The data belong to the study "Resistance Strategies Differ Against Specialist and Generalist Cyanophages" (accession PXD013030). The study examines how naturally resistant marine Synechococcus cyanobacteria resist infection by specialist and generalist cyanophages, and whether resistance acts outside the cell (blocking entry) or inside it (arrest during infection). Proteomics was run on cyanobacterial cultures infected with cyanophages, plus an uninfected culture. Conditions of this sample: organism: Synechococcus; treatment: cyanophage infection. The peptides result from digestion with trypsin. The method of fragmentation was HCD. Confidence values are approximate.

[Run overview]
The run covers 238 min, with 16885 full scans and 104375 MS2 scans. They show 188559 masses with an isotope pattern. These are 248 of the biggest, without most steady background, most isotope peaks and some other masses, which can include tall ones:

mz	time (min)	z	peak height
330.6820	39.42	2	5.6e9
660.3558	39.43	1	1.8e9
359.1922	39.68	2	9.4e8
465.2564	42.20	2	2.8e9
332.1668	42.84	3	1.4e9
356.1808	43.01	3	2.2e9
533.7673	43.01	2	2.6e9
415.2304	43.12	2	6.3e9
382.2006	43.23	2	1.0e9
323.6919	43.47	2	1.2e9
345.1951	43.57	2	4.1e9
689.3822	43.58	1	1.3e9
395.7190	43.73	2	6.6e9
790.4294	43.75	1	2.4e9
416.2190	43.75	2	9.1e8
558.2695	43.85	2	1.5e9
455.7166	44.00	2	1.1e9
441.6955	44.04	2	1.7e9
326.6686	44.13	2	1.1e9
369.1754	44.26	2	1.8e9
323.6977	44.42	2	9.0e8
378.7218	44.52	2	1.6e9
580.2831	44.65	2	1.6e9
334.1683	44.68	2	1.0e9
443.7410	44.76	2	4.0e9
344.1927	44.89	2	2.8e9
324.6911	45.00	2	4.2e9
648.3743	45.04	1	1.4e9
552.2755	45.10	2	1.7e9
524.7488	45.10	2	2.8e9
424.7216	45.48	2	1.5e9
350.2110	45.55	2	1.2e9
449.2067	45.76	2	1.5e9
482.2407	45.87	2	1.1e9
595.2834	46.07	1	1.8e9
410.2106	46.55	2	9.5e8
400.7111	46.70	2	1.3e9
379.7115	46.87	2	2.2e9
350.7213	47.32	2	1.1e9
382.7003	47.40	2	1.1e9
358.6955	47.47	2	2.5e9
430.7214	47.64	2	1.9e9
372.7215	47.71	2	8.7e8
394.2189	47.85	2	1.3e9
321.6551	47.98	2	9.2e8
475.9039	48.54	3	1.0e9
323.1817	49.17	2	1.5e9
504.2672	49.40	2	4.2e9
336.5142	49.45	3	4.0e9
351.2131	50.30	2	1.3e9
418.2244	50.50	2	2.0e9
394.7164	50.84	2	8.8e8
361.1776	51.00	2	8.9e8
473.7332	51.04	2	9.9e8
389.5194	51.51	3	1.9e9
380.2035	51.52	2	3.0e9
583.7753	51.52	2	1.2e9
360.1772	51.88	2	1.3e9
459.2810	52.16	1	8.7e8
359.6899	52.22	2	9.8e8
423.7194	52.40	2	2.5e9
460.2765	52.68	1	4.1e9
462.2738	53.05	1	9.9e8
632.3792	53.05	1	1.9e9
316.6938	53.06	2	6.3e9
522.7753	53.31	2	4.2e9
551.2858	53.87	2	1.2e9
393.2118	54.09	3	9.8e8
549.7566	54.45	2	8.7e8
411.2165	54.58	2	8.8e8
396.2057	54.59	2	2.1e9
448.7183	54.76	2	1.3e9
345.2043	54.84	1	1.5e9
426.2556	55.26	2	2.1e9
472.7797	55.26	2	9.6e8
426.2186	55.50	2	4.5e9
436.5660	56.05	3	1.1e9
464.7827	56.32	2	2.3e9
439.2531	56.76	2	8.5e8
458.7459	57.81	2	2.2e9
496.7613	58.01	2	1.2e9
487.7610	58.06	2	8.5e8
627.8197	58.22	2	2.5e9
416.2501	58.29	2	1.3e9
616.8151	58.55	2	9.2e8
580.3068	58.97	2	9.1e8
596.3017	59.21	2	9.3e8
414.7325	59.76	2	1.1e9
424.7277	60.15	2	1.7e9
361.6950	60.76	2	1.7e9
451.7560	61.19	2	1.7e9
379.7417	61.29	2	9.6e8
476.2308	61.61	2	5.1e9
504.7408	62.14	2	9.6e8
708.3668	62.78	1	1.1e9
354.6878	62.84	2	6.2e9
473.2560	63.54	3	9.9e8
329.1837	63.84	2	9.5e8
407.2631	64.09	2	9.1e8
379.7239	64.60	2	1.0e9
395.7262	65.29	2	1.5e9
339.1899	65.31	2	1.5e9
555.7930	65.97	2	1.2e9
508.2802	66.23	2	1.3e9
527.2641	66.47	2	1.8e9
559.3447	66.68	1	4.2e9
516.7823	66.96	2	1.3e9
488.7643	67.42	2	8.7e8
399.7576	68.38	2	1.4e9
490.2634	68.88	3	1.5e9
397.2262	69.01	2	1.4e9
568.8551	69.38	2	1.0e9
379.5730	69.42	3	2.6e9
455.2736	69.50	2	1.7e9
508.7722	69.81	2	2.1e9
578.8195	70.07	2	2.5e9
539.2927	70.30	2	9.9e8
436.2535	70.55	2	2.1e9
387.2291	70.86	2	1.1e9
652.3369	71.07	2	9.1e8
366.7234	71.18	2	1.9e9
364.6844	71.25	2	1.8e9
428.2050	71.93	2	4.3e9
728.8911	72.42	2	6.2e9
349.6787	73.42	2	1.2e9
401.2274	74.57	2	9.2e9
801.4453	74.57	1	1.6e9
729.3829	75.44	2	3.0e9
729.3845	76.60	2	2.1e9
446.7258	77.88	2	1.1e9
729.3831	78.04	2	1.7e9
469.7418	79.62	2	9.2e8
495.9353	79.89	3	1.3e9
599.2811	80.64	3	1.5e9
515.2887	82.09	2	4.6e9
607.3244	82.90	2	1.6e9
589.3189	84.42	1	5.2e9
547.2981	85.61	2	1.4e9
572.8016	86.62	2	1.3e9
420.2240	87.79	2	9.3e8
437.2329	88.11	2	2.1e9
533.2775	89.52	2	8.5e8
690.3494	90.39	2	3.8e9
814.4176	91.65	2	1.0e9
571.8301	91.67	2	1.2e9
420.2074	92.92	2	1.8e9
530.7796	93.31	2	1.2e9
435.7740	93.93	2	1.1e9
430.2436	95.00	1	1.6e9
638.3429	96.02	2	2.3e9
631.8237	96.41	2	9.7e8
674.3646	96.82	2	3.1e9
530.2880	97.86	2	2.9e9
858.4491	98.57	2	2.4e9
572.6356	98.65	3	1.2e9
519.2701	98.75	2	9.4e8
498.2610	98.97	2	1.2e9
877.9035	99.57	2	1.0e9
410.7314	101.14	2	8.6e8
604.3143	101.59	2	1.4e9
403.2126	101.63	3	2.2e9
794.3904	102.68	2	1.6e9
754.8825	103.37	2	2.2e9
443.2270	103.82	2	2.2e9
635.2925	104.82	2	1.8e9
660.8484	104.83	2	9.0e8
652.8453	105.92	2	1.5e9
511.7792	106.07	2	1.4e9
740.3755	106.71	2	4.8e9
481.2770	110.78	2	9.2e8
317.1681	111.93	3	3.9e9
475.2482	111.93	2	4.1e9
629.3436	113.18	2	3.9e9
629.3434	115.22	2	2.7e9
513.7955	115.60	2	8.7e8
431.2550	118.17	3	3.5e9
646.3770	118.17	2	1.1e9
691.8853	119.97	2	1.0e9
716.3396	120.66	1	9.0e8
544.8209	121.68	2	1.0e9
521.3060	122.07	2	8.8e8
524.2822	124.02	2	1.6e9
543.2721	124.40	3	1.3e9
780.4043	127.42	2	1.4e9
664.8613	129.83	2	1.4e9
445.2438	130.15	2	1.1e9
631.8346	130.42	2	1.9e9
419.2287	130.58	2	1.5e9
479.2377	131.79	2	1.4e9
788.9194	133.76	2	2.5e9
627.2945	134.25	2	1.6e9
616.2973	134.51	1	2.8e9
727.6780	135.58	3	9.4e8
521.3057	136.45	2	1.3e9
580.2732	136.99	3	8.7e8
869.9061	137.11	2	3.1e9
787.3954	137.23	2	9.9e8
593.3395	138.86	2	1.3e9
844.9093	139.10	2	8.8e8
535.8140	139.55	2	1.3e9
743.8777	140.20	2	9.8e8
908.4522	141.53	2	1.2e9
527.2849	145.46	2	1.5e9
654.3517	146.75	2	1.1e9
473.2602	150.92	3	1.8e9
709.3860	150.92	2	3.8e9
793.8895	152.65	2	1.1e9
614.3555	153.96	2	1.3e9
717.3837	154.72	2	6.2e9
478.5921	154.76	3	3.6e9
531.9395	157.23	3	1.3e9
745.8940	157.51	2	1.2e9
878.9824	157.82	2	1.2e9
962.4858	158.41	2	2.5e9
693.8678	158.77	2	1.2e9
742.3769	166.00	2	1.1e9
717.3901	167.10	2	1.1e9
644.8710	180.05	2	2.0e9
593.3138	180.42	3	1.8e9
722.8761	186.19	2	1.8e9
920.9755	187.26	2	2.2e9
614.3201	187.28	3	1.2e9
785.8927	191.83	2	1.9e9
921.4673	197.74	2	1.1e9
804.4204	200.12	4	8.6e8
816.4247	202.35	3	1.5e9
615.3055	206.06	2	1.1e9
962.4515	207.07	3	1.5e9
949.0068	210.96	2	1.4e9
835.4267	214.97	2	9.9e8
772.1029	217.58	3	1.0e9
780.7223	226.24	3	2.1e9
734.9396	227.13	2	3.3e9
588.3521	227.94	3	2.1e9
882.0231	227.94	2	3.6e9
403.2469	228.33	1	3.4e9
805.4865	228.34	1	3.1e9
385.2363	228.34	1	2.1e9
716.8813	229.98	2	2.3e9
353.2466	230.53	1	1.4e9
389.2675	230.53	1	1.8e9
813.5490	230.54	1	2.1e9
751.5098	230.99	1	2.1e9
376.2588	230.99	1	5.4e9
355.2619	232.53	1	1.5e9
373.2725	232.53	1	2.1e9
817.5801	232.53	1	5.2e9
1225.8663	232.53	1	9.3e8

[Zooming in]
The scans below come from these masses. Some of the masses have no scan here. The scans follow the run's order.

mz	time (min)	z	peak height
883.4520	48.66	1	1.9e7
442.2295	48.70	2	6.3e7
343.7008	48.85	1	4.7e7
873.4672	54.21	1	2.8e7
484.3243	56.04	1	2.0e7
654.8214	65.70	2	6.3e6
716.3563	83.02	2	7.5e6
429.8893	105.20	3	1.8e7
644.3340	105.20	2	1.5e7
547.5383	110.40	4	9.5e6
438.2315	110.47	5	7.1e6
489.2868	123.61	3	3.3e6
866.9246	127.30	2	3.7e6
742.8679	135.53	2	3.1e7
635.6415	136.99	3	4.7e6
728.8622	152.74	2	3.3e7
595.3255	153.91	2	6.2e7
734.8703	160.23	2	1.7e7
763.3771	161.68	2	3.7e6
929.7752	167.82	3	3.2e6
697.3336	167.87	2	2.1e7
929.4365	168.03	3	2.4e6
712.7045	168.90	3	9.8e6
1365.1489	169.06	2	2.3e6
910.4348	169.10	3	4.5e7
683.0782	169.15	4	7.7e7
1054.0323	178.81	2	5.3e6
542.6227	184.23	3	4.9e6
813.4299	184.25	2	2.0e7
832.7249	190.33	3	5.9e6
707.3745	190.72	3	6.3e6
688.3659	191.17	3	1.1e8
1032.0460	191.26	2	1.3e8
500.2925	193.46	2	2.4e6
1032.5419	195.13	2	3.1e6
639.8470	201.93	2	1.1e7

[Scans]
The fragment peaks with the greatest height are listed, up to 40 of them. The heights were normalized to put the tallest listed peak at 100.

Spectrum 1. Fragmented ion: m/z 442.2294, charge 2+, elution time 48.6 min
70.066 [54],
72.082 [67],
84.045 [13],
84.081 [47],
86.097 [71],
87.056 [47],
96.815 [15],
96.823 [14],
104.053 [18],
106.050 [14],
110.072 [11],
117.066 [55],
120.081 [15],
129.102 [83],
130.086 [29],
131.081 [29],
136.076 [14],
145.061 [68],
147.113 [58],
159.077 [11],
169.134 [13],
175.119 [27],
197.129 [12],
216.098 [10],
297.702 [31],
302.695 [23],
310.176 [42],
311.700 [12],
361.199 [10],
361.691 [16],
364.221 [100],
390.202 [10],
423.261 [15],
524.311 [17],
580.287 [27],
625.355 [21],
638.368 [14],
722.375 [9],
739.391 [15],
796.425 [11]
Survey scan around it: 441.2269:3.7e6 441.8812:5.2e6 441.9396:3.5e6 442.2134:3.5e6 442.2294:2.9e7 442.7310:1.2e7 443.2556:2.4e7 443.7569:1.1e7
Annotation:
147.11 y(1) +K
310.18 y(2) +Y
423.26 y(3) +L
524.31 y(4) +T
625.36 y(5) +T
739.39 y(6) +N
796.43 y(7) +G
145.06 b(2) +SG
129.10 y(1)-18
130.09 y(1)-17
722.38 y(6)-17
361.20 y(6)-18^2
361.69 y(6)-17^2
390.20 y(7)-17^2
117.07 a(2)
84.08 imm K-17
86.10 imm L/I
87.06 imm N
136.08 imm Y
Peptide call: SGNTTLYK
How sure: 0.99

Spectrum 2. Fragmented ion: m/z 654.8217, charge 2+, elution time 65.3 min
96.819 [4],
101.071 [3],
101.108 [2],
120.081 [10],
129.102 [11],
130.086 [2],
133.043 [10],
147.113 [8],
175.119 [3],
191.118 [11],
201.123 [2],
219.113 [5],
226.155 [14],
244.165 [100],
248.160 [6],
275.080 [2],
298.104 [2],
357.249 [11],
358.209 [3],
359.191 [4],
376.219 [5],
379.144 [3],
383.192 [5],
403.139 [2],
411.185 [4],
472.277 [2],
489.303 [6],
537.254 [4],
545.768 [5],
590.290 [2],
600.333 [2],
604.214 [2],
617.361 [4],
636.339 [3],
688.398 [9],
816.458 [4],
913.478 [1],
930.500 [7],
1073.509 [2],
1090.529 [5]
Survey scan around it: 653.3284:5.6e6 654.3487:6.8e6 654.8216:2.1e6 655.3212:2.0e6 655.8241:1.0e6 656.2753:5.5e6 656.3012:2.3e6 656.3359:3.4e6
Annotation:
147.11 y(1) +K
248.16 y(2) +T
376.22 y(3) +Q
489.30 y(4) +I
617.36 y(5) +Q
688.40 y(6) +A
816.46 y(7) +Q
930.50 y(8) +N
1090.53 y(9) +C(+57.02)
545.77 y(9)^2
219.11 b(2) +AF
379.14 b(3) +C(+57.02)
129.10 y(1)-18
130.09 y(1)-17
358.21 y(3)-18
359.19 y(3)-17
472.28 y(4)-17
600.33 y(5)-17
913.48 y(8)-17
1073.51 y(9)-17
537.25 y(9)-17^2
604.21 b(5)-17
191.12 a(2)
403.14 int(C(+57.02)NQ)
101.07 imm Q
101.11 imm K
120.08 imm F
133.04 imm C(cam)
Peptide call: AFC(+57.02)NQAQIQTK
How sure: 0.99

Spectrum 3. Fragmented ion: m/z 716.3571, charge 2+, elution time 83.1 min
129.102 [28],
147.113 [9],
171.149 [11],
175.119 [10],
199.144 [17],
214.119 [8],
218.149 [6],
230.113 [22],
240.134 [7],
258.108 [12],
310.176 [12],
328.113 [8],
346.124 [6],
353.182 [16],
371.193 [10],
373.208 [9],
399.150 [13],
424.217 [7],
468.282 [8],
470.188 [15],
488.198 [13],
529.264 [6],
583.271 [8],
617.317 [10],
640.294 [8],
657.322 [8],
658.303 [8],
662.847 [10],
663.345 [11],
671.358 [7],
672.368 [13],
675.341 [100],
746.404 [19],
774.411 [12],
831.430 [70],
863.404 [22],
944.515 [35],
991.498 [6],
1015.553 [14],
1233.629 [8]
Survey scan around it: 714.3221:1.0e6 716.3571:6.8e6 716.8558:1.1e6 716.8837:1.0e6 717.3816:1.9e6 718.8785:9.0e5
Annotation:
175.12 y(1) +R
675.34 y(7)
774.41 y(8) +V
831.43 y(9) +G
944.52 y(10) +L
1015.55 y(11) +A
346.12 b(3) +ETD
488.20 b(5) +AA
658.30 b(7) +LG
328.11 b(3)-18
399.15 b(4)-18
470.19 b(5)-18
583.27 b(6)-18
640.29 b(7)-18
258.11 int(DAA)
371.19 int(DAAL)
Peptide call: ETDAALGVPTGSASR
How sure: 0.75

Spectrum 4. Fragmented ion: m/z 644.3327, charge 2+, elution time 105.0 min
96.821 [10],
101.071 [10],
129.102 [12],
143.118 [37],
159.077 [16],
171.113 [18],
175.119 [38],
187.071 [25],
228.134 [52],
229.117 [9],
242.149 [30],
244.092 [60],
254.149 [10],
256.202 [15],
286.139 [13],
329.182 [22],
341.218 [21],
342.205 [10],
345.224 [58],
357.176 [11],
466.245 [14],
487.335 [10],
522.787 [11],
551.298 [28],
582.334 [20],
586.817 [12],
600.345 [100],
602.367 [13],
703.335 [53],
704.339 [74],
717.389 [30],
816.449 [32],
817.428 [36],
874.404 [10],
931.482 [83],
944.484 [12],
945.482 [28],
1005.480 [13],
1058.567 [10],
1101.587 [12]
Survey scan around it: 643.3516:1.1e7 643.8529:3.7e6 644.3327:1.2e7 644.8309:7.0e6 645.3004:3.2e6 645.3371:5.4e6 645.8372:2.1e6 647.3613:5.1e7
Annotation:
175.12 y(1) +R
487.34 y(4) +IAK
602.37 y(5) +D
717.39 y(6) +D
816.45 y(7) +V
931.48 y(8) +D
466.25 y(8)^2
522.79 y(9)^2 +I
1101.59 y(10) +G
551.30 y(10)^2
586.82 y(11)^2 +A
187.07 b(2) +DA
244.09 b(3) +G
357.18 b(4) +I
159.08 a(2)
329.18 a(4)
242.15 int(AGI)
286.14 int(GID)
Peptide call: DAGIDVDDIAKR
How sure: 0.99

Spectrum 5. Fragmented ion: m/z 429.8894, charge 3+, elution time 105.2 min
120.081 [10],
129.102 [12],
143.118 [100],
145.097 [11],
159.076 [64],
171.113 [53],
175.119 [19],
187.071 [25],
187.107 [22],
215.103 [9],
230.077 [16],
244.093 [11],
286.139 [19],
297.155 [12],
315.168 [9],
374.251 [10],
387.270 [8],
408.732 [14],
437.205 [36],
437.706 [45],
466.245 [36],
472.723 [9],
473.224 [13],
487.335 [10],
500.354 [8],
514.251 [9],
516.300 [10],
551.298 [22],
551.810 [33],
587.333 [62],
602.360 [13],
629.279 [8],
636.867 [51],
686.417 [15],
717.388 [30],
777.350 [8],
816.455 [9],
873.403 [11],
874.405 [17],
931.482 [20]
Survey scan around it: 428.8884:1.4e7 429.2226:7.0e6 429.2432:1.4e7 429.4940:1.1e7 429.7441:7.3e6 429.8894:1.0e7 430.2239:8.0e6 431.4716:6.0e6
Same neutral mass as scan 4, in a different charge state and at about the same time. Recurring here: scan 4's y(1), y(4), y(5), y(6), y(7), y(8), y(8)^2 and y(10)^2.
Annotation:
175.12 y(1) +R
374.25 y(3) +AK
487.34 y(4) +I
602.36 y(5) +D
717.39 y(6) +D
816.46 y(7) +V
408.73 y(7)^2
931.48 y(8) +D
466.25 y(8)^2
551.30 y(10)^2 +GI
187.07 b(2) +DA
244.09 b(3) +G
159.08 a(2)
286.14 int(GID)
Peptide call: DAGIDVDDIAKR
How sure: 0.99

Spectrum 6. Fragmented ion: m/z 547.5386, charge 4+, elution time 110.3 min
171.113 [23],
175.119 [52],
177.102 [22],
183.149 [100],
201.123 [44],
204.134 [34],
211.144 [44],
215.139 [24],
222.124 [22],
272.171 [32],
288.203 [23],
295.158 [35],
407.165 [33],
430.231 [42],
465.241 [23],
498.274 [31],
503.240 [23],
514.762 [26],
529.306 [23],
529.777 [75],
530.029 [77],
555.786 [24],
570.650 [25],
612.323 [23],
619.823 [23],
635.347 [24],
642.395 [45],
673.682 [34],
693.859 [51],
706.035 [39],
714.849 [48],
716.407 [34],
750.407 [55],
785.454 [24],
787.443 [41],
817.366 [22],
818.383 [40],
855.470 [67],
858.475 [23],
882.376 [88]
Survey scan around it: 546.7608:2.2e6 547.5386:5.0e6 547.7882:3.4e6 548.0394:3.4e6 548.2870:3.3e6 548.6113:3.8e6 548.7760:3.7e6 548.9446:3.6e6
Annotation:
175.12 y(1) +R
272.17 y(2) +P
716.41 y(6)
787.44 y(7) +A
858.48 y(8) +A
498.27 y(9)^2 +H
555.79 y(10)^2 +D
612.32 y(11)^2 +L
693.86 y(12)^2 +Y
750.41 y(13)^2 +I
855.47 y(15)^2 +PL
570.65 y(15)^3
635.35 y(17)^3 +GH
673.68 y(18)^3 +D
706.04 y(19)^3 +P
529.78 y(19)^4
407.17 int(PDGH)
530.03 y(19)^4 iso1
Peptide call: APDGHPLIYLDHAATSQKPR
How sure: 0.99

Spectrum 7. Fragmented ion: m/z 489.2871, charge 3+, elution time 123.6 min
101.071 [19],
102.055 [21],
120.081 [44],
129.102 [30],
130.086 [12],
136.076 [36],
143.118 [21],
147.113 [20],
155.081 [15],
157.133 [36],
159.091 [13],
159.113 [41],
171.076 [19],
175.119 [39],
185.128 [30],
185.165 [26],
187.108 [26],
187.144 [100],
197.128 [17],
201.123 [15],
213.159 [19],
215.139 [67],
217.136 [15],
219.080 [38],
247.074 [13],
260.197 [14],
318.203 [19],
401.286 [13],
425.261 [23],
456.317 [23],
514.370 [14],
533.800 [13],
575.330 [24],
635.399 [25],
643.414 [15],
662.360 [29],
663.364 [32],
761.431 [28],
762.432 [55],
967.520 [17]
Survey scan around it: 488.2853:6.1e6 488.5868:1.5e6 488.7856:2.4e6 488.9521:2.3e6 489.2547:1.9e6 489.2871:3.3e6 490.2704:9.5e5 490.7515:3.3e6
Annotation:
175.12 y(1) +R
967.52 y(8)
533.80 y(9)^2 +V
187.11 b(2) +SV
159.11 a(2)
102.06 imm E
136.08 imm Y
Peptide call: SVVLVTETGYLKR selected as M+1
How sure: 0.60

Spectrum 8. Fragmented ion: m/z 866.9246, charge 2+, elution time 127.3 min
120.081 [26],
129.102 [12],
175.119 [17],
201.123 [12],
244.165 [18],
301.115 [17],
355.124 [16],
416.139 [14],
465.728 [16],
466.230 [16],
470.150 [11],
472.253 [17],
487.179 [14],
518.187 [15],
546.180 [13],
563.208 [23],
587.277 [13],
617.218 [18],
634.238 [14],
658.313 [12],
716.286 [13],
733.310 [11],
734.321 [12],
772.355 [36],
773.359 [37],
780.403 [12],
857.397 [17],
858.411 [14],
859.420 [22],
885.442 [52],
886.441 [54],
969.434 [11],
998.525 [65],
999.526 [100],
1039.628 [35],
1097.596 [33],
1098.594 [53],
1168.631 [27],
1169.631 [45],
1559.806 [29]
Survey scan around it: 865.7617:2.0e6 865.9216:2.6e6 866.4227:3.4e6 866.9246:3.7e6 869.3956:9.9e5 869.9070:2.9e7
Annotation: -
Peptide call: none found
A peptide near this m/z would explain some peaks: FDDNAAVIINADNNPK/2 at m/z 865.92, with y(2) 244.17, y(4) 472.25, b(5) 563.21, y(5) 587.28, y(6) 658.31, b(7) 733.31, y(7) 772.36, y(8) 885.44, y(9) 998.53, y(10) 1097.60, y(11) 1168.63

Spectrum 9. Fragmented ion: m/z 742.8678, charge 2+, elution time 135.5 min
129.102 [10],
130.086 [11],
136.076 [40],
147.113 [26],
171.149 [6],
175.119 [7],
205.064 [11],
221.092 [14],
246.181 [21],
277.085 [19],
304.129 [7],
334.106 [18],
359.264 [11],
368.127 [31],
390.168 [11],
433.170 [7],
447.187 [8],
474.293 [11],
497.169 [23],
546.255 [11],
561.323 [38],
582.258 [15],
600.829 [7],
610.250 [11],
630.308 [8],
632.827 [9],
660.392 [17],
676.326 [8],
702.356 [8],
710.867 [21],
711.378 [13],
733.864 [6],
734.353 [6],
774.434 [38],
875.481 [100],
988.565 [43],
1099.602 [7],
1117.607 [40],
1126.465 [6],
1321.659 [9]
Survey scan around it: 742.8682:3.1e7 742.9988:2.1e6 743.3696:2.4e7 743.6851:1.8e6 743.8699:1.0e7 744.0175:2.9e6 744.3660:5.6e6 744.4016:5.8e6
Annotation:
147.11 y(1) +K
246.18 y(2) +V
359.26 y(3) +I
474.29 y(4) +D
561.32 y(5) +S
660.39 y(6) +V
774.43 y(7) +N
875.48 y(8) +T
988.57 y(9) +L
1117.61 y(10) +E
632.83 y(11)^2 +M(+15.99)
1321.66 y(12) +G
221.09 b(2) +YG
368.13 b(3) +M(+15.99)
497.17 b(4) +E
610.25 b(5) +L
1126.47 b(10)
129.10 y(1)-18
130.09 y(1)-17
1099.60 y(10)-18
600.83 y(11)-64^2
304.13 b(3)-64
433.17 b(4)-64
546.26 b(5)-64
582.26 a(5)
710.87 parent-64^2
733.86 parent-18^2
734.35 parent-17^2
205.06 int(GM(+15.99))
277.09 int(M(+15.99)E)
334.11 int(GM(+15.99)E)
390.17 int(M(+15.99)EL)
447.19 int(GM(+15.99)EL)
136.08 imm Y
Peptide call: YGM(+15.99)ELTNVSDIVK
How sure: 0.99

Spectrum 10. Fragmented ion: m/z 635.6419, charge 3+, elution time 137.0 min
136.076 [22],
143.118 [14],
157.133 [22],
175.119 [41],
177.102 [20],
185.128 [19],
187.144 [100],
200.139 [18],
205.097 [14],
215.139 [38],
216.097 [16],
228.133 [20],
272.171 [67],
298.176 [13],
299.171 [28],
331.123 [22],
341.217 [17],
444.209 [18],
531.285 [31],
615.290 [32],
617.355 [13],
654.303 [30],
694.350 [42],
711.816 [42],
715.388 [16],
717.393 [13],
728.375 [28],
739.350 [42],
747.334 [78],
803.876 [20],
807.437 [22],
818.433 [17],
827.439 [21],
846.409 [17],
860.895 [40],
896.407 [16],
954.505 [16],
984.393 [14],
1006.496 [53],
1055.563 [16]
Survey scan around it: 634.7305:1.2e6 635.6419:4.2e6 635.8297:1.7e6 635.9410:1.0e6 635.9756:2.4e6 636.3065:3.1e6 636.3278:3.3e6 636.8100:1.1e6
Annotation:
175.12 y(1) +R
654.30 y(11)^2
711.82 y(12)^2 +D
747.33 y(13)^2 +A
803.88 y(14)^2 +L
860.90 y(15)^2 +N
185.13 b(2) +LA
299.17 b(3) +N
157.13 a(2)
Peptide call: LANLADLTC(+57.02)DSDGRLDR
How sure: 0.90
Likely interfering peptide: SQDLVLPMDPR/2 at m/z 635.83, with b(2) 216.10, y(2) 272.17, b(3) 331.12, b(4) 444.21, y(5) 615.29, y(6) 728.38, y(7) 827.44

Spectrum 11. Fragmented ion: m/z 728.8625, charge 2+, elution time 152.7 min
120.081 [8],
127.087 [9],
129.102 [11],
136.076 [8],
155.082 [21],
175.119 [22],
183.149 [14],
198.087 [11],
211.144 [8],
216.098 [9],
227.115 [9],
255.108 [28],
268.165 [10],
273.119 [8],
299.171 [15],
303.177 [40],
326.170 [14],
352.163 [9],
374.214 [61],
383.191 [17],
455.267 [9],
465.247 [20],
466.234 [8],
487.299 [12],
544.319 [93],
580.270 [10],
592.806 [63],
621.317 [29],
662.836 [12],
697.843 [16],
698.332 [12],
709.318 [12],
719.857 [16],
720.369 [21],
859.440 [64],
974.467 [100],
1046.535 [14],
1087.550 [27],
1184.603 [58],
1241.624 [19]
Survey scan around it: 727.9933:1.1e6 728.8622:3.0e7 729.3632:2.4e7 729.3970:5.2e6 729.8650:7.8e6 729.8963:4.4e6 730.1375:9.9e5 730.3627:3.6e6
Annotation:
175.12 y(1) +R
303.18 y(3) +GA
374.21 y(4) +A
487.30 y(5) +I
544.32 y(6) +G
859.44 y(8) +EW
974.47 y(9) +D
1087.55 y(10) +L
1184.60 y(11) +P
592.81 y(11)^2
1241.62 y(12) +G
621.32 y(12)^2
216.10 b(3) +GGT
273.12 b(4) +G
662.84 y(13)-18^2
198.09 b(3)-18
255.11 b(4)-18
352.16 b(5)-18
465.25 b(6)-18
580.27 b(7)-18
709.32 b(8)-18
719.86 parent-18^2
127.09 int(GP-28)
155.08 int(GP)
183.15 int(PL-28)
211.14 int(PL)
268.17 int(GPL)
299.17 int(GIAG)
326.17 int(PLD)
383.19 int(GPLD)
Peptide call: GGTGPLDEWGIAGAR
How sure: 0.99

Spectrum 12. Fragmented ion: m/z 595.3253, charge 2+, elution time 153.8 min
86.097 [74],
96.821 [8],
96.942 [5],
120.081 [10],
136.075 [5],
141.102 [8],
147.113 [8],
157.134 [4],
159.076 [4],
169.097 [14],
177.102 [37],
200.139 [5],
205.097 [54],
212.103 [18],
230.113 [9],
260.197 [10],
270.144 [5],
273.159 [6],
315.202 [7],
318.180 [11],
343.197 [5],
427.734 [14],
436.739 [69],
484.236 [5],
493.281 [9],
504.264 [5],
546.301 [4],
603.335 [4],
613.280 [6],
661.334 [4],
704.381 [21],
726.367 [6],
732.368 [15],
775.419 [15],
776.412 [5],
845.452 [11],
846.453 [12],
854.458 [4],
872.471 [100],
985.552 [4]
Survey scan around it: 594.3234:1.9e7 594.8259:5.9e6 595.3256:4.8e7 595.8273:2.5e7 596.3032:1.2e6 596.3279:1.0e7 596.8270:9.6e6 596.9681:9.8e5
Annotation:
147.11 y(1) +K
260.20 y(2) +L
504.26 y(4) +DE
603.34 y(5) +V
704.38 y(6) +T
775.42 y(7) +A
872.47 y(8) +P
436.74 y(8)^2
985.55 y(9) +L
493.28 y(9)^2
205.10 b(2) +GF
318.18 b(3) +L
854.46 y(8)-18
427.73 y(8)-18^2
177.10 a(2)
141.10 int(PA-28)
169.10 int(PA)
270.14 int(PAT)
484.24 int(PATVD)
613.28 int(PATVDE)
86.10 imm L/I
120.08 imm F
Peptide call: GFLPATVDELK
How sure: 0.99
Likely interfering peptide: ASALLADWAAAK/2 at m/z 594.32, with b(2) 159.08, b(3) 230.11, b(4) 343.20, y(5) 546.30, y(6) 661.33, y(7) 732.37, y(8) 845.45

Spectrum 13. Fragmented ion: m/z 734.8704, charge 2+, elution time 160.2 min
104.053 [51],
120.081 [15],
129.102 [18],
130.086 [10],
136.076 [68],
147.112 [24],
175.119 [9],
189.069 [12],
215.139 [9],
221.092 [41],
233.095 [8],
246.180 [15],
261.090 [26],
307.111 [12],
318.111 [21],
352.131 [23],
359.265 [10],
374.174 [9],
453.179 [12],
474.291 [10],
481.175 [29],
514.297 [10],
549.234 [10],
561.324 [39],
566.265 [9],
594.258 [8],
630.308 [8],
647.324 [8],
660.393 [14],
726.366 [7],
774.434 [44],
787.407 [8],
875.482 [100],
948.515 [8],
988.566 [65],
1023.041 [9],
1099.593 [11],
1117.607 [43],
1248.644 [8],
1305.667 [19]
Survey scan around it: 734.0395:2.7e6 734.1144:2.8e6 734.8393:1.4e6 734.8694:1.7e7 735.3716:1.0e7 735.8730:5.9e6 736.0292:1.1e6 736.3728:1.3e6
Compared with scan 9, this peptide measures about 15.99 Da lighter. Recurring here: that scan's y(3), y(4), y(5), y(6), y(7), y(8), y(9) and y(10). Moved by the same mass: scan 9's b(3) to 352.13, b(4) to 481.18, b(5) to 594.26, y(12) to 1305.67.
Annotation:
147.11 y(1) +K
246.18 y(2) +V
359.27 y(3) +I
474.29 y(4) +D
561.32 y(5) +S
660.39 y(6) +V
774.43 y(7) +N
875.48 y(8) +T
988.57 y(9) +L
1117.61 y(10) +E
1248.64 y(11) +M
1305.67 y(12) +G
221.09 b(2) +YG
352.13 b(3) +M
481.18 b(4) +E
594.26 b(5) +L
129.10 y(1)-18
130.09 y(1)-17
1099.59 y(10)-18
453.18 a(4)
566.27 a(5)
189.07 int(GM)
215.14 int(LT)
233.10 int(ME-28)
261.09 int(ME)
318.11 int(GME)
374.17 int(MEL)
104.05 imm M
136.08 imm Y
Peptide call: YGMELTNVSDIVK
How sure: 0.99

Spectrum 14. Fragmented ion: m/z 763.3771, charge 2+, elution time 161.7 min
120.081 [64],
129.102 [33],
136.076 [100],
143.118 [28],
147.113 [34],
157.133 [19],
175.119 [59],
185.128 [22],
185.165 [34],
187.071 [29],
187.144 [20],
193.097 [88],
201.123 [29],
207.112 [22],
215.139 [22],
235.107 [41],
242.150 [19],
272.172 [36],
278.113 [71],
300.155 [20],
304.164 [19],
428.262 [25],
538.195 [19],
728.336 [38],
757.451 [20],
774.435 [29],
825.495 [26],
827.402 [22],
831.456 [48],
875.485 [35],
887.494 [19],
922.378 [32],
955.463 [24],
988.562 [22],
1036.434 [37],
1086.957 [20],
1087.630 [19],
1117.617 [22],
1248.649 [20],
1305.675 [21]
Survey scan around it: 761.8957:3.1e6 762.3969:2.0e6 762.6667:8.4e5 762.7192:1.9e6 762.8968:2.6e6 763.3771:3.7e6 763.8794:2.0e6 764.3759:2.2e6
Against scan 13, this peptide measures about 57.01 Da heavier. The peaks in common include that scan's y(1), y(7), y(8), y(9), y(10), y(11) and y(12). Shifted by that mass: that scan's b(2) to 278.11, b(4) to 538.20.
Annotation:
147.11 y(1) +K
774.44 y(7)
875.49 y(8) +T
988.56 y(9) +L
1117.62 y(10) +E
1248.65 y(11) +M
1305.68 y(12) +G
278.11 b(2) +(+57.02)-YG
538.20 b(4) +ME
129.10 y(1)-18
193.10 a(1)
136.08 imm Y
Peptide call: (+57.02)-YGMELTNVSDIVK
How sure: 0.75

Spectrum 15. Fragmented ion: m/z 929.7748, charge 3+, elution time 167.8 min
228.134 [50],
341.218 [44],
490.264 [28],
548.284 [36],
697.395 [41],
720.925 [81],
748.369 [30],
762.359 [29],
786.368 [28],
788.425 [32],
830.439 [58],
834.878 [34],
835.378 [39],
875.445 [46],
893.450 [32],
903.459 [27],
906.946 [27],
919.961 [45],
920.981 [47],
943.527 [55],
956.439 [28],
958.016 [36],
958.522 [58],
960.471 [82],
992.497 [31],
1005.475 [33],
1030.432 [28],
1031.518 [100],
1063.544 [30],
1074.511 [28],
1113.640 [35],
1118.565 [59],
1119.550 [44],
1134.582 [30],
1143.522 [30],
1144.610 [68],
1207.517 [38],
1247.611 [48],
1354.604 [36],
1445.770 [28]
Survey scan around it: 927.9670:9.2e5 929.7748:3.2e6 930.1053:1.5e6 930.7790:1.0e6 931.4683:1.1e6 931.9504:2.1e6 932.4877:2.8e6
Annotation:
762.36 y(7)
875.45 y(8) +I
1031.52 y(10) +GV
1118.57 y(11) +S
1247.61 y(12) +E
786.37 b(7)
1207.52 b(10) +YEE
1354.60 b(11) +F
835.38 b(13)^2 +K(+58.01)E
Peptide call: TREGNDLYEEFK(+58.01)ESGVINADDLSK
How sure: 0.40

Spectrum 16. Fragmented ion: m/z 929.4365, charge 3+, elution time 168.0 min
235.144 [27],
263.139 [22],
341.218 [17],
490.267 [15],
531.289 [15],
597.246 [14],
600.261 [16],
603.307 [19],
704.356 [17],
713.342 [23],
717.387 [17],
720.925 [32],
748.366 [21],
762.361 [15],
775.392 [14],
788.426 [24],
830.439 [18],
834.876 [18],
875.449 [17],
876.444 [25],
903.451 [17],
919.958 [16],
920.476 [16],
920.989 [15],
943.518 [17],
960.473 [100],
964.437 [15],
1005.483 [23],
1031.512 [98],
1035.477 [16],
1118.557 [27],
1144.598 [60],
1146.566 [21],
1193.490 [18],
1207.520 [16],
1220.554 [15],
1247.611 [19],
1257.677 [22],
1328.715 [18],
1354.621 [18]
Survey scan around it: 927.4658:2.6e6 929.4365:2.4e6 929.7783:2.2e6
Annotation:
762.36 y(7)
875.45 y(8) +I
1118.56 y(11) +SGV
1247.61 y(12) +E
1207.52 b(10)
834.88 b(13)^2 +FK(+57.02)E
1220.55 b(21)^2
Peptide call: TREGNDLYEEFK(+57.02)ESGVINADDLSK
How sure: 0.35

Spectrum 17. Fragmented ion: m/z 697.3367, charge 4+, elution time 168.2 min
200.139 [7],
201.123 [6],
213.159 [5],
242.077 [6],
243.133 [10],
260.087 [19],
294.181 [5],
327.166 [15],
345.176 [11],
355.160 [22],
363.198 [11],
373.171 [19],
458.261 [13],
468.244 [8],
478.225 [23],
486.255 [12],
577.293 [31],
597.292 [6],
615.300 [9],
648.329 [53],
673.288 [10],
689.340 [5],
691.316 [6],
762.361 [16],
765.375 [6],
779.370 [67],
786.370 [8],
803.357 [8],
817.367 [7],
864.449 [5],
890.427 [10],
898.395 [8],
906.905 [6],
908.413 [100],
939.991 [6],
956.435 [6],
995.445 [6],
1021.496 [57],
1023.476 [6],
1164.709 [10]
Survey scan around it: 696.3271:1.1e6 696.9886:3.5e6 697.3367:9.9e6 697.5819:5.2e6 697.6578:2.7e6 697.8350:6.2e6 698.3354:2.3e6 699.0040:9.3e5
Annotation:
762.36 y(7)
673.29 b(6)
786.37 b(7) +L
906.91 b(15)^2
956.44 b(16)^2 +V
373.17 y(7)-17^2
615.30 y(12)-18^2
898.40 b(15)-17^2
Peptide call: TREGNDLYEEFK(+57.02)ESGVINADDLSK
How sure: 0.15
Competing matches: TREGNDLYE(+57.02)EFKESGVINADDLSK (0.05); TREGNDLYEEFKE(+57.02)SGVINADDLSK (0.05); TREGNDLYEE(+57.02)FKESGVINADDLSK (0.05)
Same sequence; the site is what is uncertain.

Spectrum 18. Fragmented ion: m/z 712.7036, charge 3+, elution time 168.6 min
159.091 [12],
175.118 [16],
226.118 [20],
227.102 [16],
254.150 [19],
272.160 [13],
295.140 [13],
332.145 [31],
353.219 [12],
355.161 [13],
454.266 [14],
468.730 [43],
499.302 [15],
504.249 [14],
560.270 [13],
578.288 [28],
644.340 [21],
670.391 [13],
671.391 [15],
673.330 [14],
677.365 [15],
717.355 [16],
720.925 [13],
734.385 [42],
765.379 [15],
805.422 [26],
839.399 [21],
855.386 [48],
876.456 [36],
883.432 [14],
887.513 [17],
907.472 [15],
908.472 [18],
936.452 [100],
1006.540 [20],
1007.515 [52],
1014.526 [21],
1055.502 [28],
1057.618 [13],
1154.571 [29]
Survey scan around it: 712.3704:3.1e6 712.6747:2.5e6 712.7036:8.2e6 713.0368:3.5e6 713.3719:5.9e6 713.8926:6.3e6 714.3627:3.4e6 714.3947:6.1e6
Annotation: -
Peptide call: unknown

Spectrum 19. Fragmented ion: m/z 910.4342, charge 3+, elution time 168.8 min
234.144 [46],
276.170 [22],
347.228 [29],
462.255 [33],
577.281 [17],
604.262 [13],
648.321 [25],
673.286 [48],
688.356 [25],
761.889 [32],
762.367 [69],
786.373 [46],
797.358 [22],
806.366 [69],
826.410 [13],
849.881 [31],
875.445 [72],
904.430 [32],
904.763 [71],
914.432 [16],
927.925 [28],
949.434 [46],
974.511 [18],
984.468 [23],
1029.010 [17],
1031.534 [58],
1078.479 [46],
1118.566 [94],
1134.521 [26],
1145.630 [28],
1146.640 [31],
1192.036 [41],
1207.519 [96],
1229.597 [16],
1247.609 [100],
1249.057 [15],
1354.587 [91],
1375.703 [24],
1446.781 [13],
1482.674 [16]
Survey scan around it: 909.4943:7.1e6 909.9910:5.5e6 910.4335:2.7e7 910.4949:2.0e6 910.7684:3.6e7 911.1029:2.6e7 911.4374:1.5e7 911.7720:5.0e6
Annotation:
234.14 y(2) +SK
347.23 y(3) +L
462.26 y(4) +D
577.28 y(5) +D
648.32 y(6) +A
762.37 y(7) +N
875.45 y(8) +I
974.51 y(9) +V
1031.53 y(10) +G
1118.57 y(11) +S
1247.61 y(12) +E
1375.70 y(13) +K
688.36 y(13)^2
761.89 y(14)^2 +F
826.41 y(15)^2 +E
1029.01 y(18)^2 +LYE
673.29 b(6)
786.37 b(7) +L
949.43 b(8) +Y
1078.48 b(9) +E
1207.52 b(10) +E
604.26 b(10)^2
1354.59 b(11) +F
1482.67 b(12) +K
806.37 b(13)^2 +E
849.88 b(14)^2 +S
927.93 b(16)^2 +GV
984.47 b(17)^2 +I
1134.52 b(20)^2 +NAD
1192.04 b(21)^2 +D
1229.60 y(12)-18
797.36 b(13)-18^2
904.43 parent-18^3
904.76 parent-17^3
276.17 int(FK)
Peptide call: TREGNDLYEEFKESGVINADDLSK
How sure: 0.99

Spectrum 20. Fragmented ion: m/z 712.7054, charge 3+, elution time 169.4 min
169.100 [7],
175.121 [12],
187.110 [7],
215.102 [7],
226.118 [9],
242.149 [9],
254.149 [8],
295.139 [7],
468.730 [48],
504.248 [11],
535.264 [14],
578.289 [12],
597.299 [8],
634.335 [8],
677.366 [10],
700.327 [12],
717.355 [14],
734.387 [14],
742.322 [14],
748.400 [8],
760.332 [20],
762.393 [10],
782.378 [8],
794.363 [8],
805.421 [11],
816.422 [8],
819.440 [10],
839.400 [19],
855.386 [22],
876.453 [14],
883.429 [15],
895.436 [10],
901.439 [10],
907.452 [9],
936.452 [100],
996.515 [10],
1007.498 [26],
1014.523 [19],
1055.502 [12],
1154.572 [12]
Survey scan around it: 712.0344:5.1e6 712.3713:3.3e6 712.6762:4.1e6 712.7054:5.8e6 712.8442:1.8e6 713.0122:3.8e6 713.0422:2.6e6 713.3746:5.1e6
Annotation: -
Peptide call: no peptide assigned

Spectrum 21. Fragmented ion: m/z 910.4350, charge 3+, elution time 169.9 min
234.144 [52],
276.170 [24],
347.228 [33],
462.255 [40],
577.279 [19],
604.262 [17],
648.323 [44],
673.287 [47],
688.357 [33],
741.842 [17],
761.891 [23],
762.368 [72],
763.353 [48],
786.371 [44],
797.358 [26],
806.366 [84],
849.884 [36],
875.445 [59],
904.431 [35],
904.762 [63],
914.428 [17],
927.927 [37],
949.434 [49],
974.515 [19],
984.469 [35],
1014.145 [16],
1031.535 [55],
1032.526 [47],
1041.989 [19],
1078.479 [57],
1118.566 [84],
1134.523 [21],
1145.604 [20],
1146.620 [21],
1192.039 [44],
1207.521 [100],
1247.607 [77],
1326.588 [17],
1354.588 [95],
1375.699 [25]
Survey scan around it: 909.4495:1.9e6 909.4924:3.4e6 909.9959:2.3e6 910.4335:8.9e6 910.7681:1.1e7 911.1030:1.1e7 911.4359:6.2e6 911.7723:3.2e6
Same precursor as scan 19. The peaks in common include that scan's y(8), y(9), y(10), y(11), y(12), y(13), y(13)^2 and y(14)^2.
Annotation:
234.14 y(2) +SK
347.23 y(3) +L
462.26 y(4) +D
577.28 y(5) +D
648.32 y(6) +A
762.37 y(7) +N
875.45 y(8) +I
974.52 y(9) +V
1031.54 y(10) +G
1118.57 y(11) +S
1247.61 y(12) +E
1375.70 y(13) +K
688.36 y(13)^2
761.89 y(14)^2 +F
673.29 b(6)
786.37 b(7) +L
949.43 b(8) +Y
1078.48 b(9) +E
1207.52 b(10) +E
604.26 b(10)^2
1354.59 b(11) +F
741.84 b(12)^2 +K
806.37 b(13)^2 +E
849.88 b(14)^2 +S
927.93 b(16)^2 +GV
984.47 b(17)^2 +I
1134.52 b(20)^2 +NAD
1192.04 b(21)^2 +D
797.36 b(13)-18^2
1326.59 a(11)
904.43 parent-18^3
904.76 parent-17^3
276.17 int(FK)
Peptide call: TREGNDLYEEFKESGVINADDLSK
How sure: 0.99

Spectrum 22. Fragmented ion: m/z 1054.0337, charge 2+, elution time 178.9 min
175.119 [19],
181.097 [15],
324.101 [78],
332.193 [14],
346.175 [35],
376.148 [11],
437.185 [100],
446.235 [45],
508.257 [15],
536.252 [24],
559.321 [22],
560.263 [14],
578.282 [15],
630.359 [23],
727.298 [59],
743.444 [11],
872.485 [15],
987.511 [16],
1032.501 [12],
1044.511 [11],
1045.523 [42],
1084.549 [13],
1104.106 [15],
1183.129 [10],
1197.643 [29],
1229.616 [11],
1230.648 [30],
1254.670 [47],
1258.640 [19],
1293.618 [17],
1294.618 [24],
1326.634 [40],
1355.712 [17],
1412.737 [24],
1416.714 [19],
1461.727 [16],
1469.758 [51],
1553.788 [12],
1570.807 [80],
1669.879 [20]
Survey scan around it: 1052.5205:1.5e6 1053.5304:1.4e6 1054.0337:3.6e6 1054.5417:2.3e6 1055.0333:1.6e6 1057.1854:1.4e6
Annotation:
1258.64 y(13)
1416.71 y(15) +GT
578.28 b(5)
508.26 y(10)-18^2
376.15 b(3)-18
560.26 b(5)-18
1045.52 parent-17^2
Peptide call: ETYLALGTPGASVAAGVNLM(+15.99)K(+27.99)
How sure: 0.35

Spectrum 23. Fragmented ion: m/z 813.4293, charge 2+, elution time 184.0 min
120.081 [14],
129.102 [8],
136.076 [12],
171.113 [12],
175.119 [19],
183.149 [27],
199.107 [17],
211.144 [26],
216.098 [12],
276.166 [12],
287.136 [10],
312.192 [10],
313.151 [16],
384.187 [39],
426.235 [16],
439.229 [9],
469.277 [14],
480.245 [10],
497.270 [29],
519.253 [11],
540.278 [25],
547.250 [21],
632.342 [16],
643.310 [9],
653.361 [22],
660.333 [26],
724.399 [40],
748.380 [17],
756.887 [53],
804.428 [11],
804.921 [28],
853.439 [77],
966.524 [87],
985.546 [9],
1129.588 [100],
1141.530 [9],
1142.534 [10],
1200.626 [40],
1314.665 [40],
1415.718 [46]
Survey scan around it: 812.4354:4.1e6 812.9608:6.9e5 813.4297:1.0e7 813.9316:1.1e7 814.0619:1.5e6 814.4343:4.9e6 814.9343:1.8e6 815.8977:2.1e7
Annotation:
175.12 y(1) +R
276.17 y(2) +T
439.23 y(3) +Y
540.28 y(4) +T
653.36 y(5) +L
724.40 y(6) +A
853.44 y(7) +E
966.52 y(8) +I
1129.59 y(9) +Y
1200.63 y(10) +A
1314.67 y(11) +N
1415.72 y(12) +T
756.89 y(13)^2 +P
211.14 b(2) +LP
312.19 b(3) +T
426.24 b(4) +N
497.27 b(5) +A
660.33 b(6) +Y
748.38 y(13)-17^2
480.25 b(5)-17
643.31 b(6)-17
183.15 a(2)
469.28 a(5)
632.34 a(6)
804.43 parent-18^2
804.92 parent-17^2
171.11 int(PT-28)
199.11 int(PT)
216.10 int(TN)
287.14 int(TNA)
313.15 int(PTN)
384.19 int(PTNA)
547.25 int(PTNAY)
136.08 imm Y
Peptide call: LPTNAYIEALTYTR
How sure: 0.99

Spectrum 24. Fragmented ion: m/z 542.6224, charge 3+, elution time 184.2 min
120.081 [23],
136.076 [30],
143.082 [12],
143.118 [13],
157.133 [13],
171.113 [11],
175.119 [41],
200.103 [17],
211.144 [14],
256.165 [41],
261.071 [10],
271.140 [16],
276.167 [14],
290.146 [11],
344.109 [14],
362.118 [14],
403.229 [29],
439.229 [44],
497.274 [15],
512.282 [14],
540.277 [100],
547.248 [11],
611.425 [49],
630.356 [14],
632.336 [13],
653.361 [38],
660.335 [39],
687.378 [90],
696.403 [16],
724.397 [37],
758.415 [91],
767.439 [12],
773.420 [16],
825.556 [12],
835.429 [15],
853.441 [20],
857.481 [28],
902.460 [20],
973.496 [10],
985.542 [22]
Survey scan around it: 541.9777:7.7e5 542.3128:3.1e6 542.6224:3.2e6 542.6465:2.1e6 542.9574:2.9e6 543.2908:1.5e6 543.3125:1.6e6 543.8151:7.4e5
The same neutral mass as scan 23, in a different charge state and at about the same time. Shared peaks include scan 23's b(6), y(1), y(2), y(3), y(4), y(5), y(6) and y(7).
Annotation:
175.12 y(1) +R
276.17 y(2) +T
439.23 y(3) +Y
540.28 y(4) +T
653.36 y(5) +L
724.40 y(6) +A
853.44 y(7) +E
211.14 b(2) +LP
497.27 b(5) +TNA
660.34 b(6) +Y
773.42 b(7) +I
902.46 b(8) +E
973.50 b(9) +A
835.43 y(7)-18
632.34 a(6)
547.25 int(PTNAY)
136.08 imm Y
Peptide call: LPTNAYIEALTYTR
How sure: 0.99

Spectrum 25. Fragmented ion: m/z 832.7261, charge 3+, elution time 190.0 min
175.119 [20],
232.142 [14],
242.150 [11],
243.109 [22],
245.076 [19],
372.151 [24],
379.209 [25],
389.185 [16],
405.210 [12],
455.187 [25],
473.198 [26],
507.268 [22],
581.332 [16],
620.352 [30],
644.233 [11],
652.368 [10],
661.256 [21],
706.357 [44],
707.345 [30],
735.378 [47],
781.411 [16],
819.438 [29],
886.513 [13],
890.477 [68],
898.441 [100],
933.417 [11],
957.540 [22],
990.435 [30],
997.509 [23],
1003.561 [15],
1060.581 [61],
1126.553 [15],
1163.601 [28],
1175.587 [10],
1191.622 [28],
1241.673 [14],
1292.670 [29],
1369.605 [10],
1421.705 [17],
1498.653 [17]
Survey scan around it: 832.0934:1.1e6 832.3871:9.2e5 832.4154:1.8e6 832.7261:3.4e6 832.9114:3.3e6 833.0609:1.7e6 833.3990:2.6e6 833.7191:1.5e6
Annotation:
175.12 y(1) +R
232.14 y(2) +G
379.21 y(3) +F
507.27 y(4) +Q
620.35 y(5) +L
735.38 y(6) +D
898.44 y(7) +Y
997.51 y(8) +V
1126.55 y(9) +E
242.15 b(3) +AIG
581.33 b(6) +PLE
652.37 b(7) +A
781.41 b(8) +E
1369.61 b(13)
1498.65 b(14) +E
Peptide call: AIGPLEAETQDEDEVYDLQFGR selected as M+1
How sure: 0.99

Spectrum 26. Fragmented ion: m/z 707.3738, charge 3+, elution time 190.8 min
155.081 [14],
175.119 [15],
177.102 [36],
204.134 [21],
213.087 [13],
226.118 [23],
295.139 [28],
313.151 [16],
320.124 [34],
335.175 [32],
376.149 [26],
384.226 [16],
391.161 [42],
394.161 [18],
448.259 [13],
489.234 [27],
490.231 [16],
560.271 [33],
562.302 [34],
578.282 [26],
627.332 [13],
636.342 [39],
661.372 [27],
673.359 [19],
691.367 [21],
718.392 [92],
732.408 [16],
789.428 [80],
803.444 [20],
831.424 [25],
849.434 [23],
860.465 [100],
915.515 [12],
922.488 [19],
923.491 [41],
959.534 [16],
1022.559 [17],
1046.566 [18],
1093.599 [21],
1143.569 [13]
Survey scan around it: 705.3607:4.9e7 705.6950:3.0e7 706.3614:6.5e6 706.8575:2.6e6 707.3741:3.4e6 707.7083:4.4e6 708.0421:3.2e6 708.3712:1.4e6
Annotation:
204.13 y(1) +K(+57.02)
335.18 y(2) +M
448.26 y(3) +L
562.30 y(4) +N
661.37 y(5) +V
718.39 y(6) +G
789.43 y(7) +A
860.47 y(8) +A
959.53 y(9) +V
1046.57 y(10) +S
636.34 y(13)^2 +PGA
394.16 b(3) +ETY
578.28 b(5) +LA
691.37 b(6) +L
849.43 b(8) +GT
627.33 y(13)-18^2
213.09 b(2)-18
376.15 b(3)-18
489.23 b(4)-18
560.27 b(5)-18
673.36 b(6)-18
831.42 b(8)-18
1143.57 b(12)-18
155.08 int(PG)
226.12 int(PGA)
313.15 int(GTPG)
384.23 int(GVNL)
Peptide call: ETYLALGTPGASVAAGVNLMK(+57.02)
How sure: 0.60
Competing matches: ETYLALGTPGASVAAGVNLM(+57.02)K (0.15)
Same sequence; the site is what is uncertain.

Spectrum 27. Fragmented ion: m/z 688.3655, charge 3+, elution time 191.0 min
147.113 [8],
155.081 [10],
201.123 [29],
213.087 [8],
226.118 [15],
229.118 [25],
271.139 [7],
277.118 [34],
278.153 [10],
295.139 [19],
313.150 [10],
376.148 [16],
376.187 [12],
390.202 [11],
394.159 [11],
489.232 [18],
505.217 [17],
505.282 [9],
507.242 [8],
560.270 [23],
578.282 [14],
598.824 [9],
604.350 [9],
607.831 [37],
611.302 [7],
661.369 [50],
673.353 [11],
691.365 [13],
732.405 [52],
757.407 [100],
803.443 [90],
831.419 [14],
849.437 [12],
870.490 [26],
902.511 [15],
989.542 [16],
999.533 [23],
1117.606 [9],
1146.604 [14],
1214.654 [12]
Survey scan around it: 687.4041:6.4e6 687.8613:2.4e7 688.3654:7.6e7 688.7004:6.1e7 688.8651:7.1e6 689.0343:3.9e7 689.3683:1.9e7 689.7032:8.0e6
Annotation:
147.11 y(1) +K
278.15 y(2) +M
505.28 y(4) +NL
604.35 y(5) +V
661.37 y(6) +G
732.41 y(7) +A
803.44 y(8) +A
902.51 y(9) +V
989.54 y(10) +S
1117.61 y(12) +GA
1214.65 y(13) +P
607.83 y(13)^2
394.16 b(3) +ETY
507.24 b(4) +L
578.28 b(5) +A
691.37 b(6) +L
849.44 b(8) +GT
598.82 y(13)-18^2
213.09 b(2)-18
376.15 b(3)-18
489.23 b(4)-18
560.27 b(5)-18
673.35 b(6)-18
831.42 b(8)-18
155.08 int(PG)
226.12 int(PGA)
271.14 int(GVN)
313.15 int(GTPG)
Peptide call: ETYLALGTPGASVAAGVNLMK
How sure: 0.99

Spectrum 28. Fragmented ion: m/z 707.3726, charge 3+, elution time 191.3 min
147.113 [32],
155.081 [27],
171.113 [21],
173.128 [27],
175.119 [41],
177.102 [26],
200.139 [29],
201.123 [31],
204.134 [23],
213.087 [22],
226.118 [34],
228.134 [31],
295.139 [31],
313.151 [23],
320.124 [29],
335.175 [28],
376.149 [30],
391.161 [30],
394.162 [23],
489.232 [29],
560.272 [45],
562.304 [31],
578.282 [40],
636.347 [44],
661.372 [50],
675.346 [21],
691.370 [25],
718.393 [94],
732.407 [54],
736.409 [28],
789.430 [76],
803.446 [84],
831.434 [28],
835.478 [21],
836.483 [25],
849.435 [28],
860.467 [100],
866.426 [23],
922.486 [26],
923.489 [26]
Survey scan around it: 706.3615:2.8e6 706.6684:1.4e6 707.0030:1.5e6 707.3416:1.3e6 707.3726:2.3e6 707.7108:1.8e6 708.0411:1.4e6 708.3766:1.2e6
Compared with scan 27, the neutral mass is about 57.02 Da heavier. Recurring here: scan 27's b(3), b(5), b(6), b(8) and y(1). Moved by the same mass: scan 27's y(2) to 335.18, y(4) to 562.30, y(5) to 661.37, y(6) to 718.39, y(7) to 789.43.
Annotation:
147.11 y(1) +K
335.18 y(2) +M(+57.02)
562.30 y(4) +NL
661.37 y(5) +V
718.39 y(6) +G
789.43 y(7) +A
860.47 y(8) +A
636.35 y(13)^2
394.16 b(3) +ETY
578.28 b(5) +LA
691.37 b(6) +L
849.44 b(8) +GT
213.09 b(2)-18
376.15 b(3)-18
489.23 b(4)-18
560.27 b(5)-18
831.43 b(8)-18
155.08 int(PG)
171.11 int(LG)
200.14 int(NL-28)
226.12 int(PGA)
228.13 int(NL)
313.15 int(GTPG)
Peptide call: ETYLALGTPGASVAAGVNLM(+57.02)K
How sure: 0.55
Competing matches: ETYLALGTPGASVAAGVNLMK(+57.02) (0.20)
Same sequence; the site is what is uncertain.

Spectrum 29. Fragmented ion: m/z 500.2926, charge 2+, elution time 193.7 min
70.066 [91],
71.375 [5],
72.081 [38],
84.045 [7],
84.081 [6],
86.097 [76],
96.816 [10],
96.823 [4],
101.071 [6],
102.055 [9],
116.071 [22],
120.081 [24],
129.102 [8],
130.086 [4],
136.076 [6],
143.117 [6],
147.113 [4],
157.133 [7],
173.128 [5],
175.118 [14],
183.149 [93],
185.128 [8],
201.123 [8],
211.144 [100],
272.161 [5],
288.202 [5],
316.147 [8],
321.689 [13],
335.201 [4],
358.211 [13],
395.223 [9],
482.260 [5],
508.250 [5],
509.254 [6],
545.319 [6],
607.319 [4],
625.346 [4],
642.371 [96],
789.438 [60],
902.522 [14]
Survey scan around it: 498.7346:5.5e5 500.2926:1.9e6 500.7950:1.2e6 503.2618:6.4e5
Annotation:
175.12 y(1) +R
288.20 y(2) +L
545.32 y(4) +AW
642.37 y(5) +P
321.69 y(5)^2
789.44 y(6) +F
395.22 y(6)^2
902.52 y(7) +L
211.14 b(2) +PL
358.21 b(3) +F
625.35 y(5)-17
183.15 a(2)
70.07 imm P
86.10 imm L/I
120.08 imm F
Peptide call: PLFPAWLR
How sure: 0.99

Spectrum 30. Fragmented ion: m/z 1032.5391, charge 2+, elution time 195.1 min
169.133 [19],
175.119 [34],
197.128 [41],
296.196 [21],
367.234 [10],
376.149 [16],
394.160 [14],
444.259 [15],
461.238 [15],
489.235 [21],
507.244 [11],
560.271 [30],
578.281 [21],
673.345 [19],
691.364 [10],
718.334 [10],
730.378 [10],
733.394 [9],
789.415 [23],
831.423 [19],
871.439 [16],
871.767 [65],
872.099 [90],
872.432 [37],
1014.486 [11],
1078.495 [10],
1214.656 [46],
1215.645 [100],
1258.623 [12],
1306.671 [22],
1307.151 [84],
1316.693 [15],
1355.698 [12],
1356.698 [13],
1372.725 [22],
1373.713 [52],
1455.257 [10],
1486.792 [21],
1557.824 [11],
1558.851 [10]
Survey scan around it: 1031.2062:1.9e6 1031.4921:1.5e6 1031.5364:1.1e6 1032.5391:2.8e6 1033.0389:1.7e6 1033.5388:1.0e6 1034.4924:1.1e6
Relative to scan 27, the neutral mass is about 0.99 Da heavier. Recurring here: scan 27's b(3), b(4), b(5) and b(6). Moved by the same mass: scan 27's y(7) to 733.39, y(13) to 1215.65.
Annotation:
733.39 y(7)
1215.65 y(13)
1316.69 y(14) +T
1373.71 y(15) +G
1486.79 y(16) +L
1557.82 y(17) +A
394.16 b(3) +ETY
507.24 b(4) +L
578.28 b(5) +A
691.36 b(6) +L
1355.70 y(15)-18
1356.70 y(15)-17
376.15 b(3)-18
489.24 b(4)-18
560.27 b(5)-18
673.35 b(6)-18
730.38 b(7)-18
831.42 b(8)-18
Peptide call: ETYLALGTPGASVAAGVN(+0.98)LMK
How sure: 0.55

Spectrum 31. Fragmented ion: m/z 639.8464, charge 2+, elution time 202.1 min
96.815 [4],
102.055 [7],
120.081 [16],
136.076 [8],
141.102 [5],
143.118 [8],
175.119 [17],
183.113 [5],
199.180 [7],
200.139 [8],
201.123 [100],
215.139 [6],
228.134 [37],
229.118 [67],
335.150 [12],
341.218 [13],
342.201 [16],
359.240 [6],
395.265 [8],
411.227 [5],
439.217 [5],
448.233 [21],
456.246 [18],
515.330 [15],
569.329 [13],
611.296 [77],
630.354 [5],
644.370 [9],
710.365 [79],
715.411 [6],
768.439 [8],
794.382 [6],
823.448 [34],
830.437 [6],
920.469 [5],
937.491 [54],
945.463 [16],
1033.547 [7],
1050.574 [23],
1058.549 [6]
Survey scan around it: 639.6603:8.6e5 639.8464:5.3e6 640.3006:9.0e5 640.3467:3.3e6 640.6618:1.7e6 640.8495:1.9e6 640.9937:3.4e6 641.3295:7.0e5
Annotation:
175.12 y(1) +R
335.15 y(2) +C(+57.02)
448.23 y(3) +L
611.30 y(4) +Y
710.37 y(5) +V
823.45 y(6) +L
937.49 y(7) +N
1050.57 y(8) +L
229.12 b(2) +DI
342.20 b(3) +L
456.25 b(4) +N
569.33 b(5) +L
920.47 y(7)-17
1033.55 y(8)-17
439.22 b(4)-17
201.12 a(2)
200.14 int(LN-28)
228.13 int(LN)
341.22 int(ILN)
136.08 imm Y
Peptide call: DILNLVYLC(+57.02)R
How sure: 0.99

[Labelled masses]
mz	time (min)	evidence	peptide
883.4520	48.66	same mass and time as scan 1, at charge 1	SGNTTLYK
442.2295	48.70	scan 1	SGNTTLYK
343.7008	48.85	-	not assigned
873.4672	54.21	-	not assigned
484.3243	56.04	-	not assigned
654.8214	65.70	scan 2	AFC(+57.02)NQAQIQTK
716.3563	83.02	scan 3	ETDAALGVPTGSASR (uncertain)
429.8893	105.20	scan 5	DAGIDVDDIAKR
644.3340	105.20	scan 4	DAGIDVDDIAKR
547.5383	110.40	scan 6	APDGHPLIYLDHAATSQKPR
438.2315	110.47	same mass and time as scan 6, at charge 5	APDGHPLIYLDHAATSQKPR
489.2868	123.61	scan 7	SVVLVTETGYLKR selected as M+1 (uncertain)
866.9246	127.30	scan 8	not assigned
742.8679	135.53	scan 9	YGM(+15.99)ELTNVSDIVK
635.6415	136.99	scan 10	LANLADLTC(+57.02)DSDGRLDR
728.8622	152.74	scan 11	GGTGPLDEWGIAGAR
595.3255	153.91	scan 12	GFLPATVDELK
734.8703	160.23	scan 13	YGMELTNVSDIVK
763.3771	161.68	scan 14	(+57.02)-YGMELTNVSDIVK (uncertain)
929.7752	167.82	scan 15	TREGNDLYEEFK(+58.01)ESGVINADDLSK (only a guess)
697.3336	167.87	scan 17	TREGNDLYEEFK(+57.02)ESGVINADDLSK (only a guess)
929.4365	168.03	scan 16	TREGNDLYEEFK(+57.02)ESGVINADDLSK (only a guess)
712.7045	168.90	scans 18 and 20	not assigned
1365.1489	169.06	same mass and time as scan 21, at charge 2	TREGNDLYEEFKESGVINADDLSK
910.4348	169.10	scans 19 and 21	TREGNDLYEEFKESGVINADDLSK
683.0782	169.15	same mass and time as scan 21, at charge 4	TREGNDLYEEFKESGVINADDLSK
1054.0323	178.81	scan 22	ETYLALGTPGASVAAGVNLM(+15.99)K(+27.99) (only a guess)
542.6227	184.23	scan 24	LPTNAYIEALTYTR
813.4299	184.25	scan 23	LPTNAYIEALTYTR
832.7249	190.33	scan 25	AIGPLEAETQDEDEVYDLQFGR selected as M+1
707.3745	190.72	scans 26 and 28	ETYLALGTPGASVAAGVNLMK(+57.02) (uncertain)
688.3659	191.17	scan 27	ETYLALGTPGASVAAGVNLMK
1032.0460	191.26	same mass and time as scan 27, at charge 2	ETYLALGTPGASVAAGVNLMK
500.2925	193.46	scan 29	PLFPAWLR
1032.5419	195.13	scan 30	ETYLALGTPGASVAAGVN(+0.98)LMK (uncertain)
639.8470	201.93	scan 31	DILNLVYLC(+57.02)R